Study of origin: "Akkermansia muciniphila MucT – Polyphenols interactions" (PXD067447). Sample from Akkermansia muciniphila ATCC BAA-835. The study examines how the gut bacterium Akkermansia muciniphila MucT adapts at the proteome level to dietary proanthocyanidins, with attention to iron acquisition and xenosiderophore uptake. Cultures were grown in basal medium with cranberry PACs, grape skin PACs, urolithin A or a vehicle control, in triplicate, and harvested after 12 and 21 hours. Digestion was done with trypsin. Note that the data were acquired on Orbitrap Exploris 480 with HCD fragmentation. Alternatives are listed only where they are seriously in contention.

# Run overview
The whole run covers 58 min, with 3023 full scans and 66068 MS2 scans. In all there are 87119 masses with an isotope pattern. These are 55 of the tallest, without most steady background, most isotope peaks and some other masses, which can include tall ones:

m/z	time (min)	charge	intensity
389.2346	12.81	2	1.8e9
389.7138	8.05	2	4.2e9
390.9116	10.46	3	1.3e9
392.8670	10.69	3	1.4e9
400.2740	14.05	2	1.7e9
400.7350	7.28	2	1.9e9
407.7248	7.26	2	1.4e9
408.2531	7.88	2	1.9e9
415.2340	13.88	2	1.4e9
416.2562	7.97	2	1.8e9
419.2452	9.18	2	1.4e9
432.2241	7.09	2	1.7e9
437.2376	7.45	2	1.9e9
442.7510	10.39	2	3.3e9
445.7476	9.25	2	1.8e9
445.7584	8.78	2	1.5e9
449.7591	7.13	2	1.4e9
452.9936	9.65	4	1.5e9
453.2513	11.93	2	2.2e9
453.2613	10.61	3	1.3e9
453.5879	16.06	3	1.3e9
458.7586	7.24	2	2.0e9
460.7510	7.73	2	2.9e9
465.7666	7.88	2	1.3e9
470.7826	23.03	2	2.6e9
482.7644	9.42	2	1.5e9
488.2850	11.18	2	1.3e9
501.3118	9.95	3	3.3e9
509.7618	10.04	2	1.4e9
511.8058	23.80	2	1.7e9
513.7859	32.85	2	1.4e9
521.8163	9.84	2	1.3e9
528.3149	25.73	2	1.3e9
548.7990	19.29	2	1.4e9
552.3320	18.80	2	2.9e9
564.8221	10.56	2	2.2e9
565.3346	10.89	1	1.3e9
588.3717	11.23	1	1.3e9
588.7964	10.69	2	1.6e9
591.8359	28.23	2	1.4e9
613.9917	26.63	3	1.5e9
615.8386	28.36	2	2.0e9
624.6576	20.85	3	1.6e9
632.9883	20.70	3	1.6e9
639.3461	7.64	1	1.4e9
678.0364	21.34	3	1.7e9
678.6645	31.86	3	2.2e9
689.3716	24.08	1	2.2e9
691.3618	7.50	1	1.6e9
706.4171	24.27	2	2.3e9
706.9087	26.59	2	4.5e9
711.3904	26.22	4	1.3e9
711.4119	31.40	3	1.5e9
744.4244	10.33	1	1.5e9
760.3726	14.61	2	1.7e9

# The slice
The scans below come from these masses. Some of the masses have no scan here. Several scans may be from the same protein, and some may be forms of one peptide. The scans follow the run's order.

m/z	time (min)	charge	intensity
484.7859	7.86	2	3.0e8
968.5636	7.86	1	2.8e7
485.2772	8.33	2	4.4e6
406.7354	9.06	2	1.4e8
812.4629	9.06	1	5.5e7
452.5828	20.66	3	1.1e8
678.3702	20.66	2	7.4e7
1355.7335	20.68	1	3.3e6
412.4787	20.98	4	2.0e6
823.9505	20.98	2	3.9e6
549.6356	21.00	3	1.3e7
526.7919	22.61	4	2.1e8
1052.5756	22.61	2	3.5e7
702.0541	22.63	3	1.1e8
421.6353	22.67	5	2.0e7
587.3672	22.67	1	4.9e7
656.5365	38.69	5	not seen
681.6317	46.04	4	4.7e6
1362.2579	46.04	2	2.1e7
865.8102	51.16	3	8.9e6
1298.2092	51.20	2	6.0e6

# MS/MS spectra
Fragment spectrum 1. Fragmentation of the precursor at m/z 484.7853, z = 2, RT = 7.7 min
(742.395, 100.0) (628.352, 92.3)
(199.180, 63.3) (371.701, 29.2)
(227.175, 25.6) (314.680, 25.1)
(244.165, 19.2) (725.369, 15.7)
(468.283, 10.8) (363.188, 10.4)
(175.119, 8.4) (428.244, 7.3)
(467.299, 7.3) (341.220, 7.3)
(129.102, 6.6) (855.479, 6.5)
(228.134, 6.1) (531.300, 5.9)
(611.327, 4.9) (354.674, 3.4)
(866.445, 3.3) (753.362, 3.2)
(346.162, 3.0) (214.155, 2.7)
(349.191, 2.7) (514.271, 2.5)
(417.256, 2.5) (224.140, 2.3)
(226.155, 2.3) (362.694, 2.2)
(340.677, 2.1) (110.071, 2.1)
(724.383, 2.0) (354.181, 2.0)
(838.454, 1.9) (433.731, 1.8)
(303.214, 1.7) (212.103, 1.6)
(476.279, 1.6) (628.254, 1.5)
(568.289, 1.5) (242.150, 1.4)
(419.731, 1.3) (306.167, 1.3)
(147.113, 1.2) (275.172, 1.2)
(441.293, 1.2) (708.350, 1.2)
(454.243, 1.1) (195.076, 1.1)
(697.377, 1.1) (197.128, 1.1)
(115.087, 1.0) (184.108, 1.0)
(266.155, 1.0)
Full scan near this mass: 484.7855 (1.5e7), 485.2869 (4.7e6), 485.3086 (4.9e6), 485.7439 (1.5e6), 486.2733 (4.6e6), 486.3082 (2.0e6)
Proposed sequence: LINPNNKR
Certainty: firm
Protein: succinate dehydrogenase (Amuc_0985, B2UQS9)
Assignments: 175.12 y1 +R; 303.21 y2 +K; 417.26 y3 +N; 531.30 y4 +N; 266.16 y4++; 628.35 y5 +P; 314.68 y5++; 742.40 y6 +N; 371.70 y6++; 855.48 y7 +I; 428.24 y7++; 227.18 b2 +LI; 341.22 b3 +N; 514.27 y4-NH3; 611.33 y5-NH3; 306.17 y5-NH3++; 725.37 y6-NH3; 363.19 y6-NH3++; 838.45 y7-NH3; 419.73 y7-NH3++; 199.18 a2; 184.11 int NP-CO; 212.10 int NP; 228.13 int IN; 454.24 int PNNK

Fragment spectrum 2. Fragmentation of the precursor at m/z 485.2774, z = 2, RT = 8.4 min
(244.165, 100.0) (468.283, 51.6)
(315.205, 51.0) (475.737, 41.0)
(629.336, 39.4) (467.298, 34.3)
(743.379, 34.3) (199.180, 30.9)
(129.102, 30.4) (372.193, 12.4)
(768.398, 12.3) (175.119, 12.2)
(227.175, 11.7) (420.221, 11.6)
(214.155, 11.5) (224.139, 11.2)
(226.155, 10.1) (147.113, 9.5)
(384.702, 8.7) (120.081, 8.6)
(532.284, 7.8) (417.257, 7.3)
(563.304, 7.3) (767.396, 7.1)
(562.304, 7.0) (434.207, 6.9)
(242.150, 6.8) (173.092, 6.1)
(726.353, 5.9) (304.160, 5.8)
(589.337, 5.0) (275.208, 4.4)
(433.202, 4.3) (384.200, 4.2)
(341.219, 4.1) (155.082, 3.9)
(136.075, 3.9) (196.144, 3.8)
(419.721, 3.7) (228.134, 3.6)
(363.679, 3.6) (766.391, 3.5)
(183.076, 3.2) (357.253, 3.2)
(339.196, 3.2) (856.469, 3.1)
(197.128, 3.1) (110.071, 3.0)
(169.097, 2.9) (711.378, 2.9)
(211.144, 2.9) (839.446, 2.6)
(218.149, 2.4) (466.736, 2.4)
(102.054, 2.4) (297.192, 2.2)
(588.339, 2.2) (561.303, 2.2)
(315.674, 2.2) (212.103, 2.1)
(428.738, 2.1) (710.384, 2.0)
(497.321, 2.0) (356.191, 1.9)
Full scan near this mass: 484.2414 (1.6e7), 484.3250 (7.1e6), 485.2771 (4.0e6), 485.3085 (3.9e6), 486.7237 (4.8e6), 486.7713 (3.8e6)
Compared with scan 1, this peptide measures about 0.98 Da heavier. Shared peaks include scan 1's b2, b3, y1 and y3. Shifted by that mass, divided by the ion's charge: that scan's y4 to 532.28, y5 to 629.34, y6 to 743.38, y6++ to 372.19, y7 to 856.47.
Proposed sequence: LINPN[Deamidated]NKR
Certainty: firm
Protein: succinate dehydrogenase (Amuc_0985, B2UQS9)
Assignments: 175.12 y1 +R; 417.26 y3 +NK; 532.28 y4 +N[Deamidated]; 629.34 y5 +P; 743.38 y6 +N; 372.19 y6++; 856.47 y7 +I; 428.74 y7++; 227.18 b2 +LI; 341.22 b3 +N; 726.35 y6-NH3; 363.68 y6-NH3++; 420.22 y7-NH3++; 199.18 a2

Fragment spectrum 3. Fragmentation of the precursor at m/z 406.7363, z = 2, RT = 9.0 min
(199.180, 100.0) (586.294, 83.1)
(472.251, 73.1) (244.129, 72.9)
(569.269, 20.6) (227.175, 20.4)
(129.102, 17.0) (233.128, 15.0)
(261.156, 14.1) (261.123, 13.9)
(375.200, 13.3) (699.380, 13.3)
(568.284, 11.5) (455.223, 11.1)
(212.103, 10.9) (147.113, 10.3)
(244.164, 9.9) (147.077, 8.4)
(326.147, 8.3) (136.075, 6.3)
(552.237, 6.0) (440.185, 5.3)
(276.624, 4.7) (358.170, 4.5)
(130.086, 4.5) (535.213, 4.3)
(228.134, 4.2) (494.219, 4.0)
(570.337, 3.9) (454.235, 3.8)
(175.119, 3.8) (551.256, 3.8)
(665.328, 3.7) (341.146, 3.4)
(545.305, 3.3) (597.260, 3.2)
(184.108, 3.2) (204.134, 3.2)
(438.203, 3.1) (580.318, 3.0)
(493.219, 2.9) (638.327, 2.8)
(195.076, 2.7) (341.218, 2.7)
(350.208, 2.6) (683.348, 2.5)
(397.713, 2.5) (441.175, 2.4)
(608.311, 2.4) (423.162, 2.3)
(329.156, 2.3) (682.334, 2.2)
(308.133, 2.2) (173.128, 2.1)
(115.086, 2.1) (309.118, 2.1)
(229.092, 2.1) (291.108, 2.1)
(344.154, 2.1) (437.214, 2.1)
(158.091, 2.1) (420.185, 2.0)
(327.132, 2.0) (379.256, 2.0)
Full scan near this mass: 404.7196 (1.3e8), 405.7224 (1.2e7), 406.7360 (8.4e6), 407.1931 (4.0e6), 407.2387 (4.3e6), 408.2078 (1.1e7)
Relative to scan 1, this peptide measures about 156.10 Da lighter. Shared peaks include that scan's b2 and b3. Moved by the same mass: that scan's y2 to 147.11 (y1 here), y3 to 261.16 (y2 here), y4 to 375.20 (y3 here), y5 to 472.25 (y4 here), y6 to 586.29 (y5 here).
Proposed sequence: LINPNNK
Certainty: firm
Protein: succinate dehydrogenase (Amuc_0985, B2UQS9)
Assignments: 147.11 y1 +K; 261.16 y2 +N; 375.20 y3 +N; 472.25 y4 +P; 586.29 y5 +N; 699.38 y6 +I; 227.18 b2 +LI; 341.22 b3 +N; 129.10 y1-H2O; 130.09 y1-NH3; 244.13 y2-NH3; 358.17 y3-NH3; 455.22 y4-NH3; 569.27 y5-NH3; 199.18 a2; 184.11 int NP-CO; 212.10 int NP; 228.13 int IN; 229.09 int NN; 326.15 int NPN; 440.19 int NPNN

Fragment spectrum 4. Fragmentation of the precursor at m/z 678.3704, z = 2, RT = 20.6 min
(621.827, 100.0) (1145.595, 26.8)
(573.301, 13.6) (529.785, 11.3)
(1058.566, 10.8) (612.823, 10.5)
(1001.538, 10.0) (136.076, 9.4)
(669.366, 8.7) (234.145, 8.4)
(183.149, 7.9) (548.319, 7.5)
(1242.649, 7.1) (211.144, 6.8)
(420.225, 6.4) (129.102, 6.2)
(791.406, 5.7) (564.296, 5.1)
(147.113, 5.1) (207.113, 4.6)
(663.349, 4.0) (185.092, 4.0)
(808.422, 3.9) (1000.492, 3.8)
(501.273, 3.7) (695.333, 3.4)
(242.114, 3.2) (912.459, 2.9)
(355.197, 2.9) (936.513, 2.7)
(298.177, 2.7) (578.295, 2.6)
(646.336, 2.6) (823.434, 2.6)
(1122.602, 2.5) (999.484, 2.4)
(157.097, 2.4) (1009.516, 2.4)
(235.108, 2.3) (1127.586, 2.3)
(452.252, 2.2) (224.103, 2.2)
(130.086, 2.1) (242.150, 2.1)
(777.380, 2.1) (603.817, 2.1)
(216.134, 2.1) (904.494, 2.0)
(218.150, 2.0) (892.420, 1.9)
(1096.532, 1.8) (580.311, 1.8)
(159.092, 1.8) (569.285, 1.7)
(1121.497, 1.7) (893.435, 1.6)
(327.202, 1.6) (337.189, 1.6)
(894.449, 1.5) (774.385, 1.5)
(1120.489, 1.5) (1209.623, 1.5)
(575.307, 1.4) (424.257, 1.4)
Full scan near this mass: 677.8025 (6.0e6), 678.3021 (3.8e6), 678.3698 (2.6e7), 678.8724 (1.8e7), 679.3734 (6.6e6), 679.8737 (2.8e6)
Proposed sequence: IPSGPIQDKWSK
Certainty: firm
Protein: succinate dehydrogenase (Amuc_0985, B2UQS9)
Assignments: 147.11 y1 +K; 234.15 y2 +S; 420.23 y3 +W; 548.32 y4 +K; 663.35 y5 +D; 791.41 y6 +Q; 904.49 y7 +I; 1001.54 y8 +P; 501.27 y8++; 1058.57 y9 +G; 529.79 y9++; 1145.60 y10 +S; 573.30 y10++; 1242.65 y11 +P; 621.83 y11++; 211.14 b2 +IP; 298.18 b3 +S; 355.20 b4 +G; 452.25 b5 +P; 808.42 b8 +IQD; 936.51 b9 +K; 1122.60 b10 +W; 1209.62 b11 +S; 129.10 y1-H2O; 130.09 y1-NH3; 216.13 y2-H2O; 774.39 y6-NH3; 1127.59 y10-H2O; 564.30 y10-H2O++; 612.82 y11-H2O++; 337.19 b4-H2O; 183.15 a2; 327.20 a4; 424.26 a5; 669.37 parent-H2O++; 157.10 int PS-CO; 185.09 int PS; 224.10 int PSG-H2O; 242.11 int PSG; 242.15 int IQ; 580.31 int PSGPIQ; 159.09 imm(W)
Likely also present: YANNDMADLEAK (2+, m/z 677.80): 218.15 y2; 235.11 b2; 575.31 y5; 646.34 y6; 777.38 y7; 1120.49 y10

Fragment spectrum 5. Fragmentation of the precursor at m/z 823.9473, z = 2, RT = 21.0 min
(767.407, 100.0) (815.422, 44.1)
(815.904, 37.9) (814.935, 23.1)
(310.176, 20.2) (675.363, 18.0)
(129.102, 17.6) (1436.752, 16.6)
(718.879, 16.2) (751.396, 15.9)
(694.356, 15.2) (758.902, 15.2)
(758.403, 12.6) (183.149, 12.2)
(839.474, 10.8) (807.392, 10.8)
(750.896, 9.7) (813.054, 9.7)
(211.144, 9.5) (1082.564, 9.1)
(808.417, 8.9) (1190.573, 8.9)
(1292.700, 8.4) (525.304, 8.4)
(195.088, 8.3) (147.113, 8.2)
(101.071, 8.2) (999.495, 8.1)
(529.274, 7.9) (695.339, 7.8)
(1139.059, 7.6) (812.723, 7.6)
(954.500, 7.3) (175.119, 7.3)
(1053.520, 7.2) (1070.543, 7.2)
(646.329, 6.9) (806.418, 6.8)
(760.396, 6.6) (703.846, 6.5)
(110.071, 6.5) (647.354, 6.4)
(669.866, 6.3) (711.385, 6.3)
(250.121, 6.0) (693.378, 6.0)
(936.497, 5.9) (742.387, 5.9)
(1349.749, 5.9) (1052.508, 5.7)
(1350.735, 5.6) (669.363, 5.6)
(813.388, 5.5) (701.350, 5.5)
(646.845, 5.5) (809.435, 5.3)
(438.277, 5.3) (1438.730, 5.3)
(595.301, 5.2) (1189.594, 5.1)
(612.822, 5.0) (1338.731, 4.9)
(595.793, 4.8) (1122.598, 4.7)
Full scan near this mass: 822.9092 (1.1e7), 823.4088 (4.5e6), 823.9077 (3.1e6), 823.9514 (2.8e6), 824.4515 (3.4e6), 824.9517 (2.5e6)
Compared with scan 4, the neutral mass is about 291.15 Da heavier. The peaks in common include scan 4's b2, b8, b10 and y1. Moved by the same mass: that scan's y2 to 525.30 (y4 here), y3 to 711.39 (y5 here), y4 to 839.47 (y6 here), y5 to 954.50 (y7 here), y6 to 1082.56 (y8 here).
Proposed sequence: IPSGPIQDKWSKYK
Certainty: firm
Protein: succinate dehydrogenase (Amuc_0985, B2UQS9)
Assignments: 147.11 y1 +K; 310.18 y2 +Y; 438.28 y3 +K; 525.30 y4 +S; 711.39 y5 +W; 839.47 y6 +K; 954.50 y7 +D; 1082.56 y8 +Q; 1292.70 y10 +PI; 646.85 y10++; 675.36 y11++ +G; 1436.75 y12 +S; 718.88 y12++; 767.41 y13++ +P; 211.14 b2 +IP; 808.42 b8; 1122.60 b10 +KW; 669.36 b12++ +SK; 750.90 b13++ +Y; 129.10 y1-H2O; 693.38 y5-H2O; 694.36 y5-NH3; 758.40 y13-H2O++; 758.90 y13-NH3++; 742.39 b13-NH3++; 183.15 a2; 814.94 parent-H2O++; 101.07 imm(Q); 669.87 b12++ iso1; 751.40 b13++ iso1

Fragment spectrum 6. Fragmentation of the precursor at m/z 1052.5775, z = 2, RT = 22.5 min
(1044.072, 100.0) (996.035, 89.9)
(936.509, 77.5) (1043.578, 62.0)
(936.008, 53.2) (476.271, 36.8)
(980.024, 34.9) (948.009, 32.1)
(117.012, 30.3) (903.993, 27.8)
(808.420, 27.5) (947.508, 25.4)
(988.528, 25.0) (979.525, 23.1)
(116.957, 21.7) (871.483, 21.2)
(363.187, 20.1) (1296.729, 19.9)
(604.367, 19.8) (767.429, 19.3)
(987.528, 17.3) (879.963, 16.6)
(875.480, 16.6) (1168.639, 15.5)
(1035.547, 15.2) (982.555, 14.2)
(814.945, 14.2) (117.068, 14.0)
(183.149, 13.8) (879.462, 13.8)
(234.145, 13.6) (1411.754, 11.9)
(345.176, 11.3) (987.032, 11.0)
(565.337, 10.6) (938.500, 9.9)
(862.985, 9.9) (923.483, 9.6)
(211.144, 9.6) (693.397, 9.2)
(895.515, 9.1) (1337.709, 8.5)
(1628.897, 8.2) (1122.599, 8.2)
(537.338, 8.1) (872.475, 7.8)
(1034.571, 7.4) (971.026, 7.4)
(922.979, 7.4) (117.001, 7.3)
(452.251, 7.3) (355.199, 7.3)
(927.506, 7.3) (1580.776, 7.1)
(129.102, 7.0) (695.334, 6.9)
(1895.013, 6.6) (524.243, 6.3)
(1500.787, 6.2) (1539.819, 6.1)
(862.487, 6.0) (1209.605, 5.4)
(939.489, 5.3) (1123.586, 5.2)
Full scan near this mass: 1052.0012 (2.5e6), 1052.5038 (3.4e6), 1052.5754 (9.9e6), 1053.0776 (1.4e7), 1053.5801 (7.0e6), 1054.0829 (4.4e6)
Against scan 5, the neutral mass is about 457.26 Da heavier. Recurring here: scan 5's b2, b8 and b10. Moved by the same mass, divided by the ion's charge: that scan's b13++ to 979.53 (b17++ here), y1 to 604.37 (y5 here), y2 to 767.43 (y6 here), y4 to 982.56 (y8 here), y5 to 1168.64 (y9 here).
Proposed sequence: IPSGPIQDKWSKYKLESK
Certainty: firm
Protein: succinate dehydrogenase (Amuc_0985, B2UQS9)
Assignments: 234.15 y2 +SK; 363.19 y3 +E; 476.27 y4 +L; 604.37 y5 +K; 767.43 y6 +Y; 895.52 y7 +K; 982.56 y8 +S; 1168.64 y9 +W; 1296.73 y10 +K; 1411.75 y11 +D; 1539.82 y12 +Q; 875.48 y14++ +PI; 903.99 y15++ +G; 947.51 y16++ +S; 996.04 y17++ +P; 211.14 b2 +IP; 355.20 b4 +SG; 452.25 b5 +P; 565.34 b6 +I; 693.40 b7 +Q; 808.42 b8 +D; 936.51 b9 +K; 1122.60 b10 +W; 1337.71 b12 +SK; 1500.79 b13 +Y; 1628.90 b14 +K; 814.95 b14++; 871.48 b15++ +L; 936.01 b16++ +E; 979.53 b17++ +S; 129.10 y1-H2O; 345.18 y3-H2O; 938.50 y16-H2O++; 987.03 y17-H2O++; 987.53 y17-NH3++; 862.49 b15-H2O++; 927.51 b16-NH3++; 183.15 a2; 537.34 a6; 1043.58 parent-H2O++; 1044.07 parent-NH3++; 862.99 b15-H2O++ iso1; 948.01 y16++ iso1; 980.02 b17++ iso1

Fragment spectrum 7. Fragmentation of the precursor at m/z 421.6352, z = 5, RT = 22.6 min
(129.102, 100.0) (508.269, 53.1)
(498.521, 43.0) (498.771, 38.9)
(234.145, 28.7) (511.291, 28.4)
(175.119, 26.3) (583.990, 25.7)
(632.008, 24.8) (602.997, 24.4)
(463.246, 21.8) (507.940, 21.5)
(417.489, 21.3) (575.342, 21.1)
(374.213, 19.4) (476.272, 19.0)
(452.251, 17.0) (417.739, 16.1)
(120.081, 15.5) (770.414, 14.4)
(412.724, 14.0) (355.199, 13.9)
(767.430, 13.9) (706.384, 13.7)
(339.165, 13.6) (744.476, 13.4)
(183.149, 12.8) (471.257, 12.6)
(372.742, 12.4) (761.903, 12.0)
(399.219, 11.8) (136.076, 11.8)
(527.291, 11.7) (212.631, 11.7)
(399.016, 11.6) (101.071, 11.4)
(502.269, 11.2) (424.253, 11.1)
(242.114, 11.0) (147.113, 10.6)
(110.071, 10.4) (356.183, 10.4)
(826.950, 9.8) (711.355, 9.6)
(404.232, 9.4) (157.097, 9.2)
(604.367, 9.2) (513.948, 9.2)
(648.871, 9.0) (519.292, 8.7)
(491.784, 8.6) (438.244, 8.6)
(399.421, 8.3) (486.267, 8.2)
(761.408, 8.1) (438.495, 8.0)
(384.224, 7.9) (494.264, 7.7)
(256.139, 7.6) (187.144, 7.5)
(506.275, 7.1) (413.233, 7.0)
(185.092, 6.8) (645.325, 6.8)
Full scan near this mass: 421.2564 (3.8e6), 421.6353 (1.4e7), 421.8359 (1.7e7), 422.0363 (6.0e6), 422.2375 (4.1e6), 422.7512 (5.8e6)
Same neutral mass as scan 6, at another charge and at about the same time. The peaks in common include scan 6's b4, b5, y2, y4, y5 and y6.
Proposed sequence: IPSGPIQDKWSKYKLESK
Certainty: firm
Protein: succinate dehydrogenase (Amuc_0985, B2UQS9)
Assignments: 147.11 y1 +K; 234.15 y2 +S; 476.27 y4 +LE; 604.37 y5 +K; 767.43 y6 +Y; 491.78 y8++ +SK; 648.87 y10++ +KW; 706.38 y11++ +D; 471.26 y11+++; 770.41 y12++ +Q; 513.95 y12+++; 826.95 y13++ +I; 583.99 y14+++ +P; 603.00 y15+++ +G; 632.01 y16+++ +S; 399.02 y17^5 +P; 355.20 b4; 452.25 b5 +P; 129.10 y1-H2O; 761.41 y12-H2O++; 761.90 y12-NH3++; 183.15 a2; 424.25 a5; 242.11 int PSG; 339.17 int PSGP; 101.07 imm(Q); 136.08 imm(Y); 399.22 y17^5 iso1; 399.42 y17^5 iso2

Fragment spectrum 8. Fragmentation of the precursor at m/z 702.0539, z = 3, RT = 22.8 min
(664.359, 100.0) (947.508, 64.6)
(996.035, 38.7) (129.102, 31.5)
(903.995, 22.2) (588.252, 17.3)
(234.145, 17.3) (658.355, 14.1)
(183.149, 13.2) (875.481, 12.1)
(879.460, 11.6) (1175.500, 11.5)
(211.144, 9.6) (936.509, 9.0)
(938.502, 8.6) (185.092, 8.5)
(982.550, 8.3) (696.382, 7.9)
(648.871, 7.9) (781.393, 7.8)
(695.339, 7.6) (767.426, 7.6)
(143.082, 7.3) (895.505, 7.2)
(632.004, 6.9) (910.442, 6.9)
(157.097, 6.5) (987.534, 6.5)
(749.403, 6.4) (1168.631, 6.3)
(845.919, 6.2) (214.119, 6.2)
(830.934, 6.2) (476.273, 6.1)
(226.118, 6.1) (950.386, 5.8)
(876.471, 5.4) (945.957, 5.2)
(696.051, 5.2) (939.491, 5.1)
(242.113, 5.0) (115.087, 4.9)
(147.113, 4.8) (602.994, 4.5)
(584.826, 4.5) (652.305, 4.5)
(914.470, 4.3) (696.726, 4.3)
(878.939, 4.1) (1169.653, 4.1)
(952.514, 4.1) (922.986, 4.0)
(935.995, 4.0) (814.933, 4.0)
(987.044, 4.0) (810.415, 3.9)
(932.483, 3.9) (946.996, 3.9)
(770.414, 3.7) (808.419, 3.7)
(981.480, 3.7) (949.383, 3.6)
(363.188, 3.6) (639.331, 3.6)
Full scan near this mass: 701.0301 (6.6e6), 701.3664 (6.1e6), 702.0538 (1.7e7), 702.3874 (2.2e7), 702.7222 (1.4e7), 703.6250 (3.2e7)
Same neutral mass as scan 7, at another charge and at about the same time. Shared peaks include scan 7's y1, y2, y4, y6, y10++, y12++, y15+++ and y16+++.
Proposed sequence: IPSGPIQDKWSKYKLESK
Certainty: firm
Protein: succinate dehydrogenase (Amuc_0985, B2UQS9)
Assignments: 147.11 y1 +K; 234.15 y2 +S; 363.19 y3 +E; 476.27 y4 +L; 767.43 y6 +YK; 982.55 y8 +SK; 1168.63 y9 +W; 584.83 y9++; 648.87 y10++ +K; 770.41 y12++ +QD; 875.48 y14++ +PI; 904.00 y15++ +G; 602.99 y15+++; 947.51 y16++ +S; 632.00 y16+++; 996.04 y17++ +P; 664.36 y17+++; 211.14 b2 +IP; 808.42 b8; 936.51 b9 +K; 814.93 b14++; 936.00 b16++ +LE; 129.10 y1-H2O; 938.50 y16-H2O++; 987.53 y17-NH3++; 183.15 a2; 696.05 parent-H2O+++; 696.38 parent-NH3+++; 157.10 int PS-CO; 185.09 int PS; 242.11 int PSG

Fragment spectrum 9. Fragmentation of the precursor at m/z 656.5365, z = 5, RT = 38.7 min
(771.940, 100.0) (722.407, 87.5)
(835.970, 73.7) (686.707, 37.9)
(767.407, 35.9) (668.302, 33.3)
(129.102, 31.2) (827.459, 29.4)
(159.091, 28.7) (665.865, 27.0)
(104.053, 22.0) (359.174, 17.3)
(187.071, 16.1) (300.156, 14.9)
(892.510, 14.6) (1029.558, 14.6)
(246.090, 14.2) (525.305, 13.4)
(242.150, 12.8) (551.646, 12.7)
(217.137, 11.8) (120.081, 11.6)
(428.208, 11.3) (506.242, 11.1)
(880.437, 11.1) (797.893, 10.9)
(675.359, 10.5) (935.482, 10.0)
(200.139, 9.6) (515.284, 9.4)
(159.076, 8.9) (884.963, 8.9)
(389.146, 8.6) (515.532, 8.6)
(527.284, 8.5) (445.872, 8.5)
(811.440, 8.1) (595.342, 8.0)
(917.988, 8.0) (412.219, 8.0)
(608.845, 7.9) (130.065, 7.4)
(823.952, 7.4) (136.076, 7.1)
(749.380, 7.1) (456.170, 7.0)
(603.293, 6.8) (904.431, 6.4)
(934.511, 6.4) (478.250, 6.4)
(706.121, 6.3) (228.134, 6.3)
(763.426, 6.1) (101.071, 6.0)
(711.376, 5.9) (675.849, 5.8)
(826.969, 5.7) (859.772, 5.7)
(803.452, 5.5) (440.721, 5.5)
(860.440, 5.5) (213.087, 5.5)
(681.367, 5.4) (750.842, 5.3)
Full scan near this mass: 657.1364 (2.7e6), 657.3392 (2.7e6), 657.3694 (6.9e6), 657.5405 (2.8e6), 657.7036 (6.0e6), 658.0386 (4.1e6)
Against scan 5, the neutral mass is about 1631.77 Da heavier. Shared peaks include scan 5's y4, y5, y11++ and y13++.
Proposed sequence: MINFPVSDWMPDAKIPSGPIQDKWSKYK
Certainty: good
Protein: succinate dehydrogenase (Amuc_0985, B2UQS9)
Assignments: 525.31 y4; 711.38 y5 +W; 675.36 y11++; 767.41 y13++ +PS; 823.95 y14++ +I; 1029.56 y18++; 686.71 y18+++; 859.77 y22+++; 359.17 b3 +MIN; 506.24 b4 +F; 603.29 b5 +P; 904.43 b8 +VSD; 129.10 y1-H2O; 217.14 a2; 478.25 a4; 389.15 int SDW; 412.22 int PDAK; 101.07 imm(Q); 104.05 imm(M); 120.08 imm(F); 136.08 imm(Y); 159.09 imm(W)

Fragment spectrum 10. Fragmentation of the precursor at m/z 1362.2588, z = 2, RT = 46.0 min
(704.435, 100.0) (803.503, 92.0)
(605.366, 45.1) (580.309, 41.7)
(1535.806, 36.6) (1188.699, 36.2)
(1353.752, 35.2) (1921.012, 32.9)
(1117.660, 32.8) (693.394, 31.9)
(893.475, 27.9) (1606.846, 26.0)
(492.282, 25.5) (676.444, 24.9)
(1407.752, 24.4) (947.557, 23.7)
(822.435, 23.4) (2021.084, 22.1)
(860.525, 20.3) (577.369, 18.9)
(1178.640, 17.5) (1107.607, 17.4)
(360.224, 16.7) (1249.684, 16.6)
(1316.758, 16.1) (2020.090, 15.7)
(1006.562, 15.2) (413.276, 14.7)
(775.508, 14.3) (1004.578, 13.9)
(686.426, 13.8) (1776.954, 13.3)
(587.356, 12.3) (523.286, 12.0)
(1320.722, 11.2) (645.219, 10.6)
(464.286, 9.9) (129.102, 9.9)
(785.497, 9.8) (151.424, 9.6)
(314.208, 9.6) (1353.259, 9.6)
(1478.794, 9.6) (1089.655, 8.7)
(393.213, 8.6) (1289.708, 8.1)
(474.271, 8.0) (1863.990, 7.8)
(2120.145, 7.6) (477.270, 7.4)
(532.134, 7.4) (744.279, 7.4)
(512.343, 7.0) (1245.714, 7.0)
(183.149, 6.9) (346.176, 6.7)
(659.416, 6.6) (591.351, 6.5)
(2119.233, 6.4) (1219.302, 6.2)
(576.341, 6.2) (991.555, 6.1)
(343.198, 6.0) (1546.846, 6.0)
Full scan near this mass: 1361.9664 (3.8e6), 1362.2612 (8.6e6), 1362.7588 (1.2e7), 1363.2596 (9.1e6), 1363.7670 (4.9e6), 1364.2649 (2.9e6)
Proposed sequence: KYTVLVVGSGLAGASAAATLAELGYNVK
Certainty: firm
Protein: succinate dehydrogenase (Amuc_0985, B2UQS9)
Assignments: 360.22 y3 +NVK; 523.29 y4 +Y; 580.31 y5 +G; 693.39 y6 +L; 822.44 y7 +E; 893.48 y8 +A; 1006.56 y9 +L; 1107.61 y10 +T; 1178.64 y11 +A; 1249.68 y12 +A; 1320.72 y13 +A; 1407.75 y14 +S; 1478.79 y15 +A; 1535.81 y16 +G; 1606.85 y17 +A; 1776.95 y19 +GL; 1863.99 y20 +S; 1921.01 y21 +G; 2020.09 y22 +V; 393.21 b3 +KYT; 492.28 b4 +V; 605.37 b5 +L; 704.44 b6 +V; 803.50 b7 +V; 860.53 b8 +G; 947.56 b9 +S; 1004.58 b10 +G; 1117.66 b11 +L; 1188.70 b12 +A; 1245.71 b13 +G; 1316.76 b14 +A; 129.10 y1-H2O; 343.20 y3-NH3; 474.27 b4-H2O; 587.36 b5-H2O; 686.43 b6-H2O; 785.50 b7-H2O; 464.29 a4; 577.37 a5; 676.44 a6; 775.51 a7; 1353.26 parent-H2O++; 1353.75 parent-NH3++; 314.21 int TVL; 413.28 int TVLV; 477.27 int YTVL; 2021.08 y22 iso1

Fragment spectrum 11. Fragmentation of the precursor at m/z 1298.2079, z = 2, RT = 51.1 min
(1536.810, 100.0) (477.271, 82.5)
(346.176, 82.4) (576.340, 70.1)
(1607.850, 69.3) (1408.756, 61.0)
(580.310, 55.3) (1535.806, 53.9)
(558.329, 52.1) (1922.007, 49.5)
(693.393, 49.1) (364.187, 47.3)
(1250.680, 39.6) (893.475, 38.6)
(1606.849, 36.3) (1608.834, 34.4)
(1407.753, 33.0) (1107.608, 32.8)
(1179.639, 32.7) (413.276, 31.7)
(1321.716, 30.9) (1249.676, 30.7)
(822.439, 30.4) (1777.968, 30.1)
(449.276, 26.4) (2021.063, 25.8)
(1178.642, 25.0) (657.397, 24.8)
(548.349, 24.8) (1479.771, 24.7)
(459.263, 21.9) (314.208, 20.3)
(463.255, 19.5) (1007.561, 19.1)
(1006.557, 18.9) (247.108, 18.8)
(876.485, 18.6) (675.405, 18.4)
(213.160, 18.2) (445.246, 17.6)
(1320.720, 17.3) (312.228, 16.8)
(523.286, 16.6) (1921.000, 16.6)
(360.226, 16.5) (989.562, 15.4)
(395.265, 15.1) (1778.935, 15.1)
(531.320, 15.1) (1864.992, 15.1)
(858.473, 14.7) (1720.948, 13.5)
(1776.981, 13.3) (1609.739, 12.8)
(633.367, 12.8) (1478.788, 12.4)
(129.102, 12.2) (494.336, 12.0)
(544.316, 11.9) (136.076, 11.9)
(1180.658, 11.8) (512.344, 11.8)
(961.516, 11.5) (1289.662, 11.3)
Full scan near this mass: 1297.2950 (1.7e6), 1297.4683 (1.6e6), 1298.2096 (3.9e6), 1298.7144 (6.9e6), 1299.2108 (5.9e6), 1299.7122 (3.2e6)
Relative to scan 10, this peptide measures about 128.10 Da lighter. Shared peaks include scan 10's y11, y12, y13, y14, y15, y16, y17 and y21. Moved by the same mass: scan 10's b4 to 364.19 (b3 here), b5 to 477.27 (b4 here), b6 to 576.34 (b5 here), b7 to 675.41 (b6 here), b10 to 876.49 (b9 here).
Proposed sequence: YTVLVVGSGLAGASAAATLAELGYNVK
Certainty: firm
Protein: succinate dehydrogenase (Amuc_0985, B2UQS9)
Assignments: 360.23 y3 +NVK; 523.29 y4 +Y; 580.31 y5 +G; 693.39 y6 +L; 822.44 y7 +E; 893.48 y8 +A; 1006.56 y9 +L; 1107.61 y10 +T; 1178.64 y11 +A; 1249.68 y12 +A; 1320.72 y13 +A; 1407.75 y14 +S; 1478.79 y15 +A; 1535.81 y16 +G; 1606.85 y17 +A; 1921.00 y21; 364.19 b3 +YTV; 477.27 b4 +L; 576.34 b5 +V; 675.41 b6 +V; 876.49 b9 +GSG; 989.56 b10 +L; 129.10 y1-H2O; 247.11 b2-H2O; 346.18 b3-H2O; 459.26 b4-H2O; 558.33 b5-H2O; 657.40 b6-H2O; 858.47 b9-H2O; 449.28 a4; 548.35 a5; 213.16 int VL; 312.23 int VLV; 314.21 int TVL; 413.28 int TVLV; 136.08 imm(Y); 1007.56 y9 iso1; 1179.64 y11 iso1; 1250.68 y12 iso1; 1536.81 y16 iso1; 1607.85 y17 iso1

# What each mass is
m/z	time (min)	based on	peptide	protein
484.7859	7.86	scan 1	LINPNNKR	succinate dehydrogenase (B2UQS9)
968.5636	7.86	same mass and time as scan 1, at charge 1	LINPNNKR	succinate dehydrogenase (B2UQS9)
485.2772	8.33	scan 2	LINPN[Deamidated]NKR	succinate dehydrogenase (B2UQS9)
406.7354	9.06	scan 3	LINPNNK	succinate dehydrogenase (B2UQS9)
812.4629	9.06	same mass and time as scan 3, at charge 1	LINPNNK	succinate dehydrogenase (B2UQS9)
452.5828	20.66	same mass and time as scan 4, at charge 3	IPSGPIQDKWSK	succinate dehydrogenase (B2UQS9)
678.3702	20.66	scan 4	IPSGPIQDKWSK	succinate dehydrogenase (B2UQS9)
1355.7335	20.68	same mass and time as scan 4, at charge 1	IPSGPIQDKWSK	succinate dehydrogenase (B2UQS9)
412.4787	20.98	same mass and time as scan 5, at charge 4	IPSGPIQDKWSKYK	succinate dehydrogenase (B2UQS9)
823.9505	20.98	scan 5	IPSGPIQDKWSKYK	succinate dehydrogenase (B2UQS9)
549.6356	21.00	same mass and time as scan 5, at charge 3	IPSGPIQDKWSKYK	succinate dehydrogenase (B2UQS9)
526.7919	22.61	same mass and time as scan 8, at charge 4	IPSGPIQDKWSKYKLESK	succinate dehydrogenase (B2UQS9)
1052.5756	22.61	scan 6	IPSGPIQDKWSKYKLESK	succinate dehydrogenase (B2UQS9)
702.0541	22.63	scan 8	IPSGPIQDKWSKYKLESK	succinate dehydrogenase (B2UQS9)
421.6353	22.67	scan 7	IPSGPIQDKWSKYKLESK	succinate dehydrogenase (B2UQS9)
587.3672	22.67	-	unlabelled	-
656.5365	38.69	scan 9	MINFPVSDWMPDAKIPSGPIQDKWSKYK	succinate dehydrogenase (B2UQS9)
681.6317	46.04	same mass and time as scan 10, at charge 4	KYTVLVVGSGLAGASAAATLAELGYNVK	succinate dehydrogenase (B2UQS9)
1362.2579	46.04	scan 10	KYTVLVVGSGLAGASAAATLAELGYNVK	succinate dehydrogenase (B2UQS9)
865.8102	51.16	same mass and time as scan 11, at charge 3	YTVLVVGSGLAGASAAATLAELGYNVK	succinate dehydrogenase (B2UQS9)
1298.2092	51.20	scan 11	YTVLVVGSGLAGASAAATLAELGYNVK	succinate dehydrogenase (B2UQS9)

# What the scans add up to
- Scans 1, 2, 3, 4, 5, 6, 7, 8, 9, 10 and 11: 8 peptides of succinate dehydrogenase (Amuc_0985, B2UQS9). These scans cover residues 1-68 of its 652 residues.